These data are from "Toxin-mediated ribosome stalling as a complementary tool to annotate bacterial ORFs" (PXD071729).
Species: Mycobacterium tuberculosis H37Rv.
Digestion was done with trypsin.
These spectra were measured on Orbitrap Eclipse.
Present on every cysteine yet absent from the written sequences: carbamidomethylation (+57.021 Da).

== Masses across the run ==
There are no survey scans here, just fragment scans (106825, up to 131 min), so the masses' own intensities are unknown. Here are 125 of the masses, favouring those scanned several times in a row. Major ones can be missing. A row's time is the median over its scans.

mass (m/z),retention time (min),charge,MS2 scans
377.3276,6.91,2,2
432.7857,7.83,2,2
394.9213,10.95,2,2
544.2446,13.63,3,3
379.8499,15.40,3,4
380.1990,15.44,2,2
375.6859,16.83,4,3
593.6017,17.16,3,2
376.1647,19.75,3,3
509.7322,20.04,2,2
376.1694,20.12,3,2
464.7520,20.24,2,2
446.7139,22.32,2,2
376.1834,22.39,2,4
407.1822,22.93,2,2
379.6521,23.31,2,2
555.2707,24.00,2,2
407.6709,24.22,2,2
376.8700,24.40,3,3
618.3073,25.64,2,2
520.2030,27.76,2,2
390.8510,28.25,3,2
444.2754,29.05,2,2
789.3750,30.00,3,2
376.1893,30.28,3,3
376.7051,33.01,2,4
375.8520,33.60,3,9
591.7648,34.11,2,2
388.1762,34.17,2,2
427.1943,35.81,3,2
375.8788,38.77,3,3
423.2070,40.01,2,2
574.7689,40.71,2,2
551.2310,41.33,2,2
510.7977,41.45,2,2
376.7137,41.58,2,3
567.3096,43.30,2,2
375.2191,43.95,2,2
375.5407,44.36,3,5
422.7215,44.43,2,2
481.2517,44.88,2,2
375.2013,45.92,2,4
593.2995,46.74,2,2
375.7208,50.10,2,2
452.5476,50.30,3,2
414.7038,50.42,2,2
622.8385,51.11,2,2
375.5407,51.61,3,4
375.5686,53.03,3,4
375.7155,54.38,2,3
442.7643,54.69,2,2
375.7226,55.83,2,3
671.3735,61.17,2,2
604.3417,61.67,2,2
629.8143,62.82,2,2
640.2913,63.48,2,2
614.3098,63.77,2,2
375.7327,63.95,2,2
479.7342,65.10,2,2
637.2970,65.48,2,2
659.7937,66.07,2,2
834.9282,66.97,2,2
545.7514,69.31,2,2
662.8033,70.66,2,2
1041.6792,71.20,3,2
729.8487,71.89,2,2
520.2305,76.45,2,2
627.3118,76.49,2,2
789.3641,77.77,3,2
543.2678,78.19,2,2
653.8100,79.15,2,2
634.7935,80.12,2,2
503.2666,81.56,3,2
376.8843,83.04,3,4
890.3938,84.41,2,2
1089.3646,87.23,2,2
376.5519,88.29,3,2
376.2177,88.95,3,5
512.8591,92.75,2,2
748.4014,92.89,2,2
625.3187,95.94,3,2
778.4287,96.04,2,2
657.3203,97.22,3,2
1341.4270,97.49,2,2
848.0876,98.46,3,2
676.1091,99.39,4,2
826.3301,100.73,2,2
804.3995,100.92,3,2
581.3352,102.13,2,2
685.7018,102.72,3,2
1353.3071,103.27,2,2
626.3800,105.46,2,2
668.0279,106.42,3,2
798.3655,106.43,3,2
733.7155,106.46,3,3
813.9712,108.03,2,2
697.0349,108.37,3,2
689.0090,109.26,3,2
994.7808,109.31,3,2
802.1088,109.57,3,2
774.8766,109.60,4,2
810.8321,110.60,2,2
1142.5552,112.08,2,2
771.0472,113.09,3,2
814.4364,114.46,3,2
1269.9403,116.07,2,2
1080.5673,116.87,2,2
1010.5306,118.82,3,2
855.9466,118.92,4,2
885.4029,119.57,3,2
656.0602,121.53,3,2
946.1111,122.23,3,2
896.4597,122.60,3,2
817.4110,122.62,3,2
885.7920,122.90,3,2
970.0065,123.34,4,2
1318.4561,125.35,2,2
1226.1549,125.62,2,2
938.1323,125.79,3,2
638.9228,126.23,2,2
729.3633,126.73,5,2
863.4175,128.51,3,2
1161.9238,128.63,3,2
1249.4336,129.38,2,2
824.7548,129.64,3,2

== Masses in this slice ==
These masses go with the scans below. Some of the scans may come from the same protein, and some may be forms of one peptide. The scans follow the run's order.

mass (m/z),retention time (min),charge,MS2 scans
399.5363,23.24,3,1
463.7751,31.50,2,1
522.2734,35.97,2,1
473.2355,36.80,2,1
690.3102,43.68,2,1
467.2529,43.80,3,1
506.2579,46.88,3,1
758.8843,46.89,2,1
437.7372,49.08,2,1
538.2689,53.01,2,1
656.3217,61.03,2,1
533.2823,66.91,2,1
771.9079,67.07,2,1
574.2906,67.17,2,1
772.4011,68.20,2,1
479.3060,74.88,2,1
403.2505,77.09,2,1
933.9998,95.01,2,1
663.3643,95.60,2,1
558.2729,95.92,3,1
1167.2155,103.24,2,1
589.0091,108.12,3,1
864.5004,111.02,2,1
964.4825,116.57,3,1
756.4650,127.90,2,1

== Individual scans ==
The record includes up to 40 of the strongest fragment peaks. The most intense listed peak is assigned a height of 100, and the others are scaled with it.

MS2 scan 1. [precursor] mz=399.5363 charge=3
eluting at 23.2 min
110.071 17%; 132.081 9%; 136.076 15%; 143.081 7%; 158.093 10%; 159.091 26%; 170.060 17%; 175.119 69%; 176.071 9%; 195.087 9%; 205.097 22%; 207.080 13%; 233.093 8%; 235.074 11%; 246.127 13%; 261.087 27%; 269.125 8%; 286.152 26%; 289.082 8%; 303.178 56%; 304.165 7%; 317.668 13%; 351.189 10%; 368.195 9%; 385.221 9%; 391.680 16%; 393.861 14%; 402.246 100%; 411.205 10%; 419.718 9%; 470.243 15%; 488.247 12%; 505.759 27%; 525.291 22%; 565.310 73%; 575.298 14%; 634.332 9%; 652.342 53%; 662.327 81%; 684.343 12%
Interpretation: WATHGRPTDR 99%
Peak identities: 110.07 (imm. H); 158.09 (y1-17); 159.09 (imm. W); 175.12 (y1); 351.19 (y6^2); 393.86 (prec-17^3); 411.21 (y7-17^2); 419.72 (y7^2); 470.24 (y8^2); 488.25 (y4); 505.76 (y9^2); 684.34 (y6-17)

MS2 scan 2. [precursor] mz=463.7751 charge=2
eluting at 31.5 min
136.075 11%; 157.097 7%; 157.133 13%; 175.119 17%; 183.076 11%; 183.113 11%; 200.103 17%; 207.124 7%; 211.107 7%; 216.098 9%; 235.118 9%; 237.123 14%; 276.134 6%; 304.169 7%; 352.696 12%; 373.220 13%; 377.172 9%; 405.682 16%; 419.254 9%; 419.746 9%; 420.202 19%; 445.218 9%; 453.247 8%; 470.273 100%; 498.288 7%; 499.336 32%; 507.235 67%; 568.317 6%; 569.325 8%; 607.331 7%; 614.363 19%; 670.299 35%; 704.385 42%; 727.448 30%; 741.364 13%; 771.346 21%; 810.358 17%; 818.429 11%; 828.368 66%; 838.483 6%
Interpretation: AQLDVRPK 90%
Peak identities: 183.08 (b2-17); 200.10 (b2); 419.25 (y7-18^2); 419.75 (y7-17^2); 499.34 (y4); 614.36 (y5); 727.45 (y6); 838.48 (y7-17)
Probably mixed in: VGTYSGGMR, charge 2, m/z 464.22; its peaks: 157.10 (b2); 175.12 (y1); 420.20 (y4); 507.24 (y5); 670.30 (y6); 771.35 (y7); 828.37 (y8)

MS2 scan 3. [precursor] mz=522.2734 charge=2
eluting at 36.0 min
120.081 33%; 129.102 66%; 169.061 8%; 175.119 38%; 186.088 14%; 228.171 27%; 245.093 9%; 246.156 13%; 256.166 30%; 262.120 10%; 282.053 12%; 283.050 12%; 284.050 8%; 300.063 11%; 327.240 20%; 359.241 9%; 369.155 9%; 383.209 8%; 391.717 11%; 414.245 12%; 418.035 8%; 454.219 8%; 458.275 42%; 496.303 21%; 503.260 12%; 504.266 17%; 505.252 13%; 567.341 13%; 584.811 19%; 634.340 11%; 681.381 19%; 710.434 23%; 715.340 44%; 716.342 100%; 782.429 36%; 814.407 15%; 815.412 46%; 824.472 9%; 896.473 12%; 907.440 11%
Interpretation: FNTNAHLAR 99%
Peak identities: 120.08 (imm. F); 175.12 (y1); 245.09 (b2-17); 246.16 (y2); 262.12 (b2); 359.24 (y3); 383.21 (y7-17^2); 391.72 (y7^2); 496.30 (y4); 567.34 (y5); 681.38 (y6); 782.43 (y7); 896.47 (y8)
Probably mixed in: VKVPDNVDR, charge 2, m/z 521.29; its peaks: 228.17 (b2); 327.24 (b3); 503.26 (y4); 715.34 (y6); 814.41 (y7)

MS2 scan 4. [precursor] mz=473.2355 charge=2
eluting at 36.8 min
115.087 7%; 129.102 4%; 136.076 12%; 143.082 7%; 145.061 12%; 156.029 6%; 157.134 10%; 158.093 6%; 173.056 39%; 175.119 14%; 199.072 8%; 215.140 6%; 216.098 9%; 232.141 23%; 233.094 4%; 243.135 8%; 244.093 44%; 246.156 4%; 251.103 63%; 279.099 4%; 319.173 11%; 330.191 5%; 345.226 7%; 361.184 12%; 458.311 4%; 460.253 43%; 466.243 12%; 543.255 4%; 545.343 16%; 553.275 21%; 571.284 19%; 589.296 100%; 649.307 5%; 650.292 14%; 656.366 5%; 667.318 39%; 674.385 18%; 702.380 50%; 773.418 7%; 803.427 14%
Interpretation: DGAIEVEGR 99%
Peak identities: 145.06 (a2); 158.09 (y1-17); 173.06 (b2); 175.12 (y1); 215.14 (internal-IE-28); 216.10 (a3); 232.14 (y2); 243.14 (internal-IE); 244.09 (b3); 361.18 (y3); 460.25 (y4); 571.28 (y5-18); 589.30 (y5); 702.38 (y6); 773.42 (y7)
Probably mixed in: AAEESIVAR, charge 2, m/z 473.25; its peaks: 143.08 (b2); 246.16 (y2); 345.23 (y3); 458.31 (y4); 545.34 (y5); 674.39 (y6); 803.43 (y7)

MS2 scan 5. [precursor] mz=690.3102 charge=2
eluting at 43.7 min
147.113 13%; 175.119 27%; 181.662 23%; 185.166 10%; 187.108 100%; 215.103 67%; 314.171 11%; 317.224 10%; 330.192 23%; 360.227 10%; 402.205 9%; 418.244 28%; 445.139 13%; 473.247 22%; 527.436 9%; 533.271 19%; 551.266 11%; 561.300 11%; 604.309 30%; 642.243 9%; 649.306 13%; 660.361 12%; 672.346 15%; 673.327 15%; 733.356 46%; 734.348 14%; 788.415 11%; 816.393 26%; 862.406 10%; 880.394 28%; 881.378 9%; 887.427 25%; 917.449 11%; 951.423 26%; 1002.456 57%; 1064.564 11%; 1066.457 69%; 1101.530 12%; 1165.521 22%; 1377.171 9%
Interpretation: DVVDAM[Oxidation]EADSGVR 99%
Peak identities: 175.12 (y1); 187.11 (a2); 215.10 (b2); 314.17 (b3); 418.24 (y4); 533.27 (y5); 604.31 (y6); 733.36 (y7); 816.39 (y8-64); 880.39 (y8); 887.43 (y9-64); 951.42 (y9); 1002.46 (y10-64); 1066.46 (y10); 1101.53 (y11-64); 1165.52 (y11)

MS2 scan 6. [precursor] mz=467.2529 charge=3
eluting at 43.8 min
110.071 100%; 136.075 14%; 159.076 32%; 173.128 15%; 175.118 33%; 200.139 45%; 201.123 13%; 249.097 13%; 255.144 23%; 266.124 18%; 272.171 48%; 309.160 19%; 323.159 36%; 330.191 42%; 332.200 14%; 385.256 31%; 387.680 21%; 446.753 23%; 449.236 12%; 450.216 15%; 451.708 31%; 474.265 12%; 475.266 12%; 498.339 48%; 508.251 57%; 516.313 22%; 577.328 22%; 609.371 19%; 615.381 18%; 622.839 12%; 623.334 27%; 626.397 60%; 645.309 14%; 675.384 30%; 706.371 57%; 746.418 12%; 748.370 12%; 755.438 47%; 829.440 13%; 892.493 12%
Interpretation: HQLEHEQILPR 99%
Peak identities: 110.07 (imm. H); 175.12 (y1); 249.10 (b2-17); 255.14 (y2-17); 266.12 (b2); 272.17 (y2); 323.16 (b5^2); 385.26 (y3); 387.68 (b6^2); 446.75 (y7^2); 451.71 (b7^2); 498.34 (y4); 508.25 (b4); 609.37 (y5-17); 622.84 (y10-18^2); 623.33 (y10-17^2); 626.40 (y5); 645.31 (b5); 755.44 (y6); 892.49 (y7)

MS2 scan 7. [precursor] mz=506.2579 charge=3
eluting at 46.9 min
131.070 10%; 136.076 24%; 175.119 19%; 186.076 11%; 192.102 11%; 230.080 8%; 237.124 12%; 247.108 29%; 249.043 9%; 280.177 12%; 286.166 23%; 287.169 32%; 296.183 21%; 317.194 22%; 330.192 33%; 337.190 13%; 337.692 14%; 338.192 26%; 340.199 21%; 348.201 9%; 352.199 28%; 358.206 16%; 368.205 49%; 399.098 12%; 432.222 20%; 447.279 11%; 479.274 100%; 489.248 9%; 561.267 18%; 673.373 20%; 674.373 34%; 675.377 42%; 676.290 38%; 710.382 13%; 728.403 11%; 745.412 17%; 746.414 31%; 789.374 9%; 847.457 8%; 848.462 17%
Interpretation: KAQELGTLDEDAAR 90%
Peak identities: 175.12 (y1); 317.19 (y3); 432.22 (y4); 561.27 (y5); 676.29 (y6); 710.38 (b7-18); 728.40 (b7); 789.37 (y7)

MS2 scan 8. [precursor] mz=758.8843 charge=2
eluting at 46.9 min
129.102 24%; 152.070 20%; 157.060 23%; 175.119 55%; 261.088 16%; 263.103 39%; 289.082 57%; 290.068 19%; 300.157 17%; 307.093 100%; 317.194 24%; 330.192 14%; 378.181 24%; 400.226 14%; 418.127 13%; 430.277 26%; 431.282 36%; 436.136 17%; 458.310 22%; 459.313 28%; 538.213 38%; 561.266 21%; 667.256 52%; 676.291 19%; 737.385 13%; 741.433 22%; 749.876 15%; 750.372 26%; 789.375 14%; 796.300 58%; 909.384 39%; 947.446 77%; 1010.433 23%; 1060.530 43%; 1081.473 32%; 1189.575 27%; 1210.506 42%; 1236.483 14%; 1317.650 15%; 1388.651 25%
The same neutral mass as scan 7, in a different charge state and at about the same time. Shared peaks include that scan's y1, y3, y5, y6 and y7.
Interpretation: KAQELGTLDEDAAR 99%
Peak identities: 175.12 (y1); 300.16 (internal-ELG); 317.19 (y3); 561.27 (y5); 676.29 (y6); 749.88 (prec-18^2); 750.37 (prec-17^2); 789.38 (y7); 947.45 (y9); 1060.53 (y10); 1189.58 (y11)

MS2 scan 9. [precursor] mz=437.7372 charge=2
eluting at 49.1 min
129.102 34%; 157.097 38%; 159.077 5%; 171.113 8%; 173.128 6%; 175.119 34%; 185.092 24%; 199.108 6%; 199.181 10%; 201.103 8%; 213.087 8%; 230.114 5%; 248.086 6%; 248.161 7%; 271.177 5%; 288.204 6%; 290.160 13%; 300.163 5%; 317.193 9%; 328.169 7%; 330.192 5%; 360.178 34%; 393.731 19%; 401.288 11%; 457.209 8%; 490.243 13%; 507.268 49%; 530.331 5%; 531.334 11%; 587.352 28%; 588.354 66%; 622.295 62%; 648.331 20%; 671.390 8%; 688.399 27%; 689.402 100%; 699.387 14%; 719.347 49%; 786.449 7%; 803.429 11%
Interpretation: ADTLEAVR 75%
Peak identities: 159.08 (a2); 175.12 (y1); 587.35 (y5); 688.40 (y6); 803.43 (y7)

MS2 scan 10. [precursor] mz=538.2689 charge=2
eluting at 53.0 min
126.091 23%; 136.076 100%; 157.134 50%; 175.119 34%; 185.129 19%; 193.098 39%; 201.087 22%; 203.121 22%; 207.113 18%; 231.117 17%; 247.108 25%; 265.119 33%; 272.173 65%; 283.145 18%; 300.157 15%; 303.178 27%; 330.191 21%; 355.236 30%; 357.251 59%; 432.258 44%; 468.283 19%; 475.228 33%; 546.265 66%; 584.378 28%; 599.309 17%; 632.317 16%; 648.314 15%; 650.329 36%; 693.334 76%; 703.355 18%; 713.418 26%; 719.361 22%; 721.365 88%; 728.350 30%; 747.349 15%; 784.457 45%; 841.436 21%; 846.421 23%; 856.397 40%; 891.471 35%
Interpretation: YAIEHWTR 98%
Peak identities: 136.08 (imm. Y); 175.12 (y1); 207.11 (a2); 300.16 (y4^2); 599.31 (y4); 728.35 (y5); 841.44 (y6)
Probably mixed in: GYYFAGDGAR, charge 2, m/z 538.74; its peaks: 303.18 (y3); 475.23 (y5); 546.27 (y6); 693.33 (y7); 856.40 (y8)

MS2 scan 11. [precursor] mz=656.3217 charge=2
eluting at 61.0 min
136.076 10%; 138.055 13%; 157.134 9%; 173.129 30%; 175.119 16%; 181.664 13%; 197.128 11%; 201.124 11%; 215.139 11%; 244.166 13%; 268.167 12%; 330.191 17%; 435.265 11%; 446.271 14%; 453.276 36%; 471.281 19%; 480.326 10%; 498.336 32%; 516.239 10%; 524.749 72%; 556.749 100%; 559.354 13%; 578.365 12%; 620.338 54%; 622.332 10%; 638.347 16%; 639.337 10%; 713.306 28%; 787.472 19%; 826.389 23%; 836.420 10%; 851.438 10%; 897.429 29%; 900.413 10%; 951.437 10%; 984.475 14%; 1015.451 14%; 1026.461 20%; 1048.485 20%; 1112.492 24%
Interpretation: ATLEAICYQSR 99%
Peak identities: 136.08 (imm. Y); 175.12 (y1); 268.17 (b3-18); 713.31 (y5); 826.39 (y6); 897.43 (y7); 1026.46 (y8)

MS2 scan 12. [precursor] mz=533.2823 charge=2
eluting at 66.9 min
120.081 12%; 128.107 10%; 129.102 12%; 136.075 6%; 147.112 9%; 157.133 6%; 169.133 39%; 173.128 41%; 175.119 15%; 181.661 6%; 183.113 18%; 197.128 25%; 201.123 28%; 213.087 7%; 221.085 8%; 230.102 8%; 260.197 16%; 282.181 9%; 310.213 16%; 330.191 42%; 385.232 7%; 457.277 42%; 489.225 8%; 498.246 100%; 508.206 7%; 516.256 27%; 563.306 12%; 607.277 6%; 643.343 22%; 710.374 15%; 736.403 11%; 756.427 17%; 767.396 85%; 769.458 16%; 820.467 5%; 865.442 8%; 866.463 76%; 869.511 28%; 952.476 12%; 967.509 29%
Interpretation: ISEAVDYLR 99%
Peak identities: 136.08 (imm. Y); 173.13 (a2); 175.12 (y1); 183.11 (b2-18); 201.12 (b2); 736.40 (y6); 865.44 (y7); 952.48 (y8)

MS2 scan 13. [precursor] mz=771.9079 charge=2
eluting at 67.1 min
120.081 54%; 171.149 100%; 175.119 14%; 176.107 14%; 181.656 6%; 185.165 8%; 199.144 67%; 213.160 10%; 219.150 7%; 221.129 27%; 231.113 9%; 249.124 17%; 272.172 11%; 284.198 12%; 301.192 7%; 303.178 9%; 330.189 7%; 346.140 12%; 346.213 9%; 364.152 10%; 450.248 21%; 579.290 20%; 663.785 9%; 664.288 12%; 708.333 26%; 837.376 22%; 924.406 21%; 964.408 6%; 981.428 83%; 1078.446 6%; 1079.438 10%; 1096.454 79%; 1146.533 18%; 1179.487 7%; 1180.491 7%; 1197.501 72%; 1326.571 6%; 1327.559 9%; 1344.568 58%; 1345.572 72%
Interpretation: VLAICNTNGSQIPR 90%
Peak identities: 175.12 (y1); 185.17 (a2); 213.16 (b2); 272.17 (y2); 284.20 (b3); 1146.53 (y10)
Probably mixed in: VVFTDGSEEEFQR, charge 2, m/z 771.86; its peaks: 199.14 (b2); 303.18 (y2); 346.21 (b3); 450.25 (y3); 579.29 (y4); 708.33 (y5); 837.38 (y6); 924.41 (y7); 981.43 (y8); 1096.45 (y9); 1197.50 (y10); 1344.57 (y11)

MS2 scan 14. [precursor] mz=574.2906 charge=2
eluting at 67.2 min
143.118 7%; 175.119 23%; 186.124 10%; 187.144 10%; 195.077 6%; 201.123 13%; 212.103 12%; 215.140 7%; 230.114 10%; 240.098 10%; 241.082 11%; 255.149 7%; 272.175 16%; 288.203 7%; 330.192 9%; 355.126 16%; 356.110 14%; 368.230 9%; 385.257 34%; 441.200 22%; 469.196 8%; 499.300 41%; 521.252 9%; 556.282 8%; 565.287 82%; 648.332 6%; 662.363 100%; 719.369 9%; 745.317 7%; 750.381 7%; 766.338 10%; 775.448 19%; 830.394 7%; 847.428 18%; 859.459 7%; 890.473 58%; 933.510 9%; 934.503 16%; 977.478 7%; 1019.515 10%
Interpretation: QEDIYNPLR 99%
Peak identities: 175.12 (y1); 212.10 (internal-NP); 230.11 (a2); 240.10 (b2-18); 241.08 (b2-17); 288.20 (y2); 355.13 (b3-18); 356.11 (b3-17); 368.23 (y3-17); 385.26 (y3); 469.20 (b4-17); 499.30 (y4); 565.29 (prec-18^2); 662.36 (y5); 745.32 (b6-18); 775.45 (y6); 890.47 (y7); 1019.52 (y8)

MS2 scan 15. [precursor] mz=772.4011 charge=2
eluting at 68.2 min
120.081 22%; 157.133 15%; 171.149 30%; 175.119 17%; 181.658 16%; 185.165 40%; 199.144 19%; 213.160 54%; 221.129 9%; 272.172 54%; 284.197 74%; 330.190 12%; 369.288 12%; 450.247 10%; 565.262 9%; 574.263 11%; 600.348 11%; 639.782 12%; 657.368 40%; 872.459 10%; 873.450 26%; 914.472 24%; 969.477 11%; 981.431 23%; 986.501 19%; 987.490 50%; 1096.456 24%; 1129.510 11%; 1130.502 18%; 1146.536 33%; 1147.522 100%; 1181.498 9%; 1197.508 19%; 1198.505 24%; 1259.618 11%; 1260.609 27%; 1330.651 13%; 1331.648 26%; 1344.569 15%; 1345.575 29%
Against scan 13, the neutral mass is about 0.99 Da heavier. Recurring here: that scan's b2, b3, y1 and y2. Moved by the same mass: scan 13's y10 to 1147.52.
Interpretation: VLAICNTN[Deamidated]GSQIPR 85% or VLAICN[Deamidated]TNGSQIPR 10%
These differ only in where the modification sits.
Peak identities (best match): 175.12 (y1); 185.17 (a2); 213.16 (b2); 272.17 (y2); 284.20 (b3); 565.26 (y10-18^2); 574.26 (y10^2); 600.35 (y5); 657.37 (y6); 873.45 (y8); 969.48 (y9-18); 987.49 (y9); 1129.51 (y10-18); 1130.50 (y10-17); 1147.52 (y10); 1260.61 (y11); 1331.65 (y12)

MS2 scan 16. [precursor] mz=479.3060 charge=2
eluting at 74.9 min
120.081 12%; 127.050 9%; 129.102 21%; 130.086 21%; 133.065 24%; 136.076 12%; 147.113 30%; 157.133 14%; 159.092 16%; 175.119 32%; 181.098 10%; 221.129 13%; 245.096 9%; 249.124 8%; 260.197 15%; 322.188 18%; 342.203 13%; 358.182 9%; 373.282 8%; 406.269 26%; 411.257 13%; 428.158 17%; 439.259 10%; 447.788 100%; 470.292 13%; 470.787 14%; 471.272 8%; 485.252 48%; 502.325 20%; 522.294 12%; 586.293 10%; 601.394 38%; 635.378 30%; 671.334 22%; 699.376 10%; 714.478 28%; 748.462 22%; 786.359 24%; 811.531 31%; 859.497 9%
Interpretation: unidentified
A peptide near this m/z would explain some peaks: M[Oxidation]PLVEIIK, charge 2, m/z 479.79; its peaks: 147.11 (y1); 245.10 (b2); 260.20 (y2); 358.18 (b3); 373.28 (y3); 502.33 (y4); 586.29 (b5); 601.39 (y5); 699.38 (b6); 714.48 (y6); 811.53 (y7)

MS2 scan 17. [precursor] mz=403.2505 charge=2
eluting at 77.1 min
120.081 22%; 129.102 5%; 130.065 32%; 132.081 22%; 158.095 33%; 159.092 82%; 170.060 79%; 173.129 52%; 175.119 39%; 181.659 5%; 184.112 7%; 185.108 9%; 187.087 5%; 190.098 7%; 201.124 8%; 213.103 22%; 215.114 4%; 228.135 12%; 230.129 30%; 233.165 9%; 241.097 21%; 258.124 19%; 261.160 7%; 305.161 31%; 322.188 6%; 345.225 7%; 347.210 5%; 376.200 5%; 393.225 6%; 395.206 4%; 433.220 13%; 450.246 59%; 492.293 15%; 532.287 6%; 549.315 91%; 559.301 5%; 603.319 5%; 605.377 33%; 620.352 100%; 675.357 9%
Interpretation: TVLFLGR 90%
Peak identities: 120.08 (imm. F); 173.13 (a2); 175.12 (y1); 201.12 (b2); 215.11 (y2-17); 345.23 (y3); 492.29 (y4); 605.38 (y5)
Probably mixed in: WAVGAFR, charge 2, m/z 403.72; its peaks: 258.12 (b2); 322.19 (y2); 393.23 (y3); 450.25 (y4); 549.32 (y5); 620.35 (y6)

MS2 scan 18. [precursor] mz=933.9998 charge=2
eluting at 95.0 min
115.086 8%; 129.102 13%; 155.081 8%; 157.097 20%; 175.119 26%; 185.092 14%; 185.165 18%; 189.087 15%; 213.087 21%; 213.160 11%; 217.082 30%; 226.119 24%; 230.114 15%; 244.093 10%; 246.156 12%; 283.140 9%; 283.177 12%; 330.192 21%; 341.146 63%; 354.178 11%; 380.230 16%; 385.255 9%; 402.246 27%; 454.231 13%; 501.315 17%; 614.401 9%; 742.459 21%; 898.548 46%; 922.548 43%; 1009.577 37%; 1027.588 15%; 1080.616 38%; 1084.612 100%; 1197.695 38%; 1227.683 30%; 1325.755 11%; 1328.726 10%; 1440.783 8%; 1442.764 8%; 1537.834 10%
Interpretation: SELPDQLGEGVQIVGVAR 99%
Peak identities: 129.10 (internal-GV-28); 157.10 (internal-GV); 175.12 (y1); 185.09 (internal-PD-28); 185.17 (internal-IV-28); 189.09 (a2); 213.09 (internal-PD); 213.16 (internal-IV); 217.08 (b2); 244.09 (internal-DQ); 246.16 (y2); 341.15 (internal-PDQ); 402.25 (y4); 454.23 (internal-LPDQ); 501.32 (y5); 614.40 (y6); 742.46 (y7); 898.55 (y9); 1009.58 (y10-18); 1027.59 (y10); 1084.61 (y11); 1197.70 (y12); 1325.76 (y13); 1440.78 (y14); 1537.83 (y15)

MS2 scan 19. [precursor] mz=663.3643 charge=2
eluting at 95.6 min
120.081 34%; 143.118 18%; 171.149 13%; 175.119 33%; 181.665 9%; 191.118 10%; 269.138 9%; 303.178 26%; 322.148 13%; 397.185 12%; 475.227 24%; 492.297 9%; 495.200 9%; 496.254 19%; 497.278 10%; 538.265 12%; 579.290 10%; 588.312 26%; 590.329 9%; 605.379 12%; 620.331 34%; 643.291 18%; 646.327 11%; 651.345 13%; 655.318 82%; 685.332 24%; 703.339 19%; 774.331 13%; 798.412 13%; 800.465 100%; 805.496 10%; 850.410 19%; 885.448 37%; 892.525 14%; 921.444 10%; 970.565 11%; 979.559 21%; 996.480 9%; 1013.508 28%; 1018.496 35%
Against scan 17, this peptide measures about 520.23 Da heavier. Shared peaks include scan 17's y1, y4 and y5.
Interpretation: FAQSSTVLFLGR 99%
Peak identities: 120.08 (imm. F); 175.12 (y1); 191.12 (a2); 492.30 (y4); 605.38 (y5); 703.34 (b7-18); 805.50 (y7); 892.53 (y8); 979.56 (y9)

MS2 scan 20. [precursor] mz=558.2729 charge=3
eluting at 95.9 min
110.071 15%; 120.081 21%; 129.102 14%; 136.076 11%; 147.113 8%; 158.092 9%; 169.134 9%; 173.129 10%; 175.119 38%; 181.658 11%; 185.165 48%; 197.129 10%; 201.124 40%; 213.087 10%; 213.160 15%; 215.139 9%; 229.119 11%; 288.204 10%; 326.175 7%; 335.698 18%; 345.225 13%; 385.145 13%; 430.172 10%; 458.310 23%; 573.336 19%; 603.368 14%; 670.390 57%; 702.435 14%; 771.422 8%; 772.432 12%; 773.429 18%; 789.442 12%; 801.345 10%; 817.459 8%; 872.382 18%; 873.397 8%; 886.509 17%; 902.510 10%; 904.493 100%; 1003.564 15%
Interpretation: EYHELEAMPDLVAR 99%
Peak identities: 110.07 (imm. H); 136.08 (imm. Y); 158.09 (y1-17); 175.12 (y1); 335.70 (y6^2); 345.23 (y3); 430.17 (b3); 458.31 (y4); 573.34 (y5); 670.39 (y6); 801.35 (b6); 872.38 (b7)
Probably mixed in: IVSDVAMILR, charge 2, m/z 558.83; its peaks: 213.16 (b2); 288.20 (y2); 603.37 (y5); 702.44 (y6); 817.46 (y7); 904.49 (y8); 1003.56 (y9)

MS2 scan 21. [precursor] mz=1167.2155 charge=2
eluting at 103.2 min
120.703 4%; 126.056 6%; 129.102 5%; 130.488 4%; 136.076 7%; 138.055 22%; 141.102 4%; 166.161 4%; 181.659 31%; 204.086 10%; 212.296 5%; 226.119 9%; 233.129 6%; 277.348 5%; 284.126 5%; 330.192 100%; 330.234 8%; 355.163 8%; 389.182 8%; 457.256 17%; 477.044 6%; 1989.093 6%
Interpretation: none found

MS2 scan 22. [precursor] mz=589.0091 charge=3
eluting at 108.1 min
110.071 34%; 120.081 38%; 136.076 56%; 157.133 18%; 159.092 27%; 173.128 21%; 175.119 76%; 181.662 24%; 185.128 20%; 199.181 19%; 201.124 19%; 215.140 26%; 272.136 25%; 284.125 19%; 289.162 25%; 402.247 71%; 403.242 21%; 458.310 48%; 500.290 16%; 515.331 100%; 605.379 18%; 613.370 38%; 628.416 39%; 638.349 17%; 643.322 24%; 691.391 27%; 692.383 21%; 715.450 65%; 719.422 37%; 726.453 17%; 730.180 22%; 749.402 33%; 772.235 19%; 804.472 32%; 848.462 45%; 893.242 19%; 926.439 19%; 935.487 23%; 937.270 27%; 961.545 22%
Interpretation: IAVVHNGIIENFAVLR 99%
Peak identities: 110.07 (imm. H); 120.08 (imm. F); 157.13 (a2); 175.12 (y1); 185.13 (b2); 458.31 (y4); 605.38 (y5); 691.39 (b7); 719.42 (y6); 804.47 (b8); 848.46 (y7); 961.55 (y8)

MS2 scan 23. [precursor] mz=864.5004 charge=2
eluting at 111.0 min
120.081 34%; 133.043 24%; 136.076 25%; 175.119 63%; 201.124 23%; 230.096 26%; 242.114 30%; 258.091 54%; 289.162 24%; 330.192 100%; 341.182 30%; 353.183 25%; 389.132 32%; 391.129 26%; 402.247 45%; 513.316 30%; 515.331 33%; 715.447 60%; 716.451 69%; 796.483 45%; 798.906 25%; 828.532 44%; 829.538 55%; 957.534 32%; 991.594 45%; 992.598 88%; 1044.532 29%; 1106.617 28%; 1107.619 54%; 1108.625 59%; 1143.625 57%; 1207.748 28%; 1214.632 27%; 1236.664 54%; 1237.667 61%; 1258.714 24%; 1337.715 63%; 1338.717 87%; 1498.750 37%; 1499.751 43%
Interpretation: TASVLISVLNATNLSPK 60%
Peak identities: 242.11 (b3-18); 341.18 (b4-18); 957.53 (y9); 1143.63 (y11)
Probably mixed in: MPCTEDYLSLILNR, charge 2, m/z 862.92; its peaks: 175.12 (y1); 289.16 (y2); 389.13 (b3); 402.25 (y3); 515.33 (y4); 715.45 (y6); 828.53 (y7); 991.59 (y8); 1106.62 (y9)

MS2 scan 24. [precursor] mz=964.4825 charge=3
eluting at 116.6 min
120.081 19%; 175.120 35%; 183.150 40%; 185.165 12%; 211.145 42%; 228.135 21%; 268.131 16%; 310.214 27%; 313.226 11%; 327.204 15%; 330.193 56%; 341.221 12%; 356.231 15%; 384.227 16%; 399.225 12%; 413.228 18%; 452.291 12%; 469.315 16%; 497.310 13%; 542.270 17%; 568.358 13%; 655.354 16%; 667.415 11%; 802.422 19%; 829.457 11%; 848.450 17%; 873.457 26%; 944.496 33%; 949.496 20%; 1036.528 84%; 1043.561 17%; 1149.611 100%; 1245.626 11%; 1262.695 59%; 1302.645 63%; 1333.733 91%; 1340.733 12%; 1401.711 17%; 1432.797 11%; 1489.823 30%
Interpretation: STPLVLGIGDNEM[Oxidation]FVGSDVAAFIEHTR 90%
Peak identities: 120.08 (imm. F); 175.12 (y1); 228.14 (internal-GIG); 268.13 (b3-18); 310.21 (internal-PLV); 341.22 (internal-LGIG); 399.23 (b4); 413.23 (y3); 542.27 (y4); 655.35 (y5); 802.42 (y6); 873.46 (y7); 944.50 (y8); 1043.56 (y9); 1245.63 (y11); 1302.65 (y12); 1401.71 (y13)
Probably mixed in: VLGGLGVAIISTSSGLLTDR, charge 2, m/z 965.06; its peaks: 327.20 (b4); 497.31 (b6); 667.42 (b8); 848.45 (y8); 949.50 (y9); 1036.53 (y10); 1149.61 (y11); 1262.70 (y12); 1333.73 (y13); 1432.80 (y14); 1489.82 (y15)

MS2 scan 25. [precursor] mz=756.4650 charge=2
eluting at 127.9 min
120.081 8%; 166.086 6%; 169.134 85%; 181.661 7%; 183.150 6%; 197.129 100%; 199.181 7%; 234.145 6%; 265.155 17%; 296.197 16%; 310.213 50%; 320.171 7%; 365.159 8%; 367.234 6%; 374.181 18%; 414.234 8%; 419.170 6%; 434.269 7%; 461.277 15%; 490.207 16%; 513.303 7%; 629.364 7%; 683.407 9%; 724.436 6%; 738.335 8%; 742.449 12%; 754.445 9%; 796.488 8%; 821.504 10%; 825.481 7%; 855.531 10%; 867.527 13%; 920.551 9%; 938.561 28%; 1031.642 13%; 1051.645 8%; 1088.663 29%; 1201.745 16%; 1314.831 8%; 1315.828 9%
Interpretation: IATGALVGLAALPVVF 98%
Peak identities: 120.08 (imm. F); 166.09 (y1); 265.16 (y2); 296.20 (internal-PVV); 310.21 (internal-LPV); 414.23 (b5); 461.28 (y4); 683.41 (b8); 796.49 (b9); 867.53 (b10); 920.55 (b11-18); 938.56 (b11); 1051.65 (b12)

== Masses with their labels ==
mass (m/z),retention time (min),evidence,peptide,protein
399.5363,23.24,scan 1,WATHGRPTDR,glmS
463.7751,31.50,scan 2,AQLDVRPK,Rv1847
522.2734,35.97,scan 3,FNTNAHLAR,glpK
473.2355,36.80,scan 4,DGAIEVEGR,infA
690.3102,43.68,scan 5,DVVDAM[Oxidation]EADSGVR,glpK
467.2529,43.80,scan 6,HQLEHEQILPR,glpK
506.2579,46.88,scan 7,KAQELGTLDEDAAR,SnoaL-like domain-containing protein (P96815)
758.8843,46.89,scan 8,KAQELGTLDEDAAR,SnoaL-like domain-containing protein (P96815)
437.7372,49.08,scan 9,ADTLEAVR (uncertain),"glmS, if the peptide is right"
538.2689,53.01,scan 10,YAIEHWTR,glmS
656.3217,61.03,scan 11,ATLEAICYQSR,glpK
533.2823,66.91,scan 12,ISEAVDYLR,Rv0786c
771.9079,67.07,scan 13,VLAICNTNGSQIPR,glmS
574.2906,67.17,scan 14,QEDIYNPLR,SnoaL-like domain-containing protein (P96815)
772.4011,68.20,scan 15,VLAICNTN[Deamidated]GSQIPR (site uncertain),glmS
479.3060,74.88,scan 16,no label,-
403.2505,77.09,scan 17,TVLFLGR,glmS (or a close relative)
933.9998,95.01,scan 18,SELPDQLGEGVQIVGVAR,Rv1546
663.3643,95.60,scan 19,FAQSSTVLFLGR,glmS
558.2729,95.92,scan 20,EYHELEAMPDLVAR,glmS
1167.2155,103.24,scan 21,no label,-
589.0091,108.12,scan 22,IAVVHNGIIENFAVLR,glmS
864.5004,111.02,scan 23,TASVLISVLNATNLSPK (uncertain),"glpK, if the peptide is right"
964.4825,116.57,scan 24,STPLVLGIGDNEM[Oxidation]FVGSDVAAFIEHTR,glmS
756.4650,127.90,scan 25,IATGALVGLAALPVVF,lucA

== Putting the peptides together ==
- Scans 1, 10, 13, 15, 17, 19, 20, 22 and 24: 8 peptides of Glutamine--fructose-6-phosphate aminotransferase [isomerizing] (glmS, P9WN49). These scans cover residues 77-86, 98-113, 183-209, 324-331, 381-394, 445-458 and 473-484 of its 624 residues. 1 of the peptides could also come from a close relative. Scan 9 may belong here too.
- Scans 3, 5, 6 and 11: 4 peptides of Glycerol kinase (glpK, P9WPK1). These scans cover residues 42-52 and 387-419 of its 517 residues. Scan 23 may belong here too.
- Scans 7, 8 and 14: 2 peptides of SnoaL-like domain-containing protein (Rv0138, P96815). These scans cover residues 127-135 and 146-159 of its 167 residues.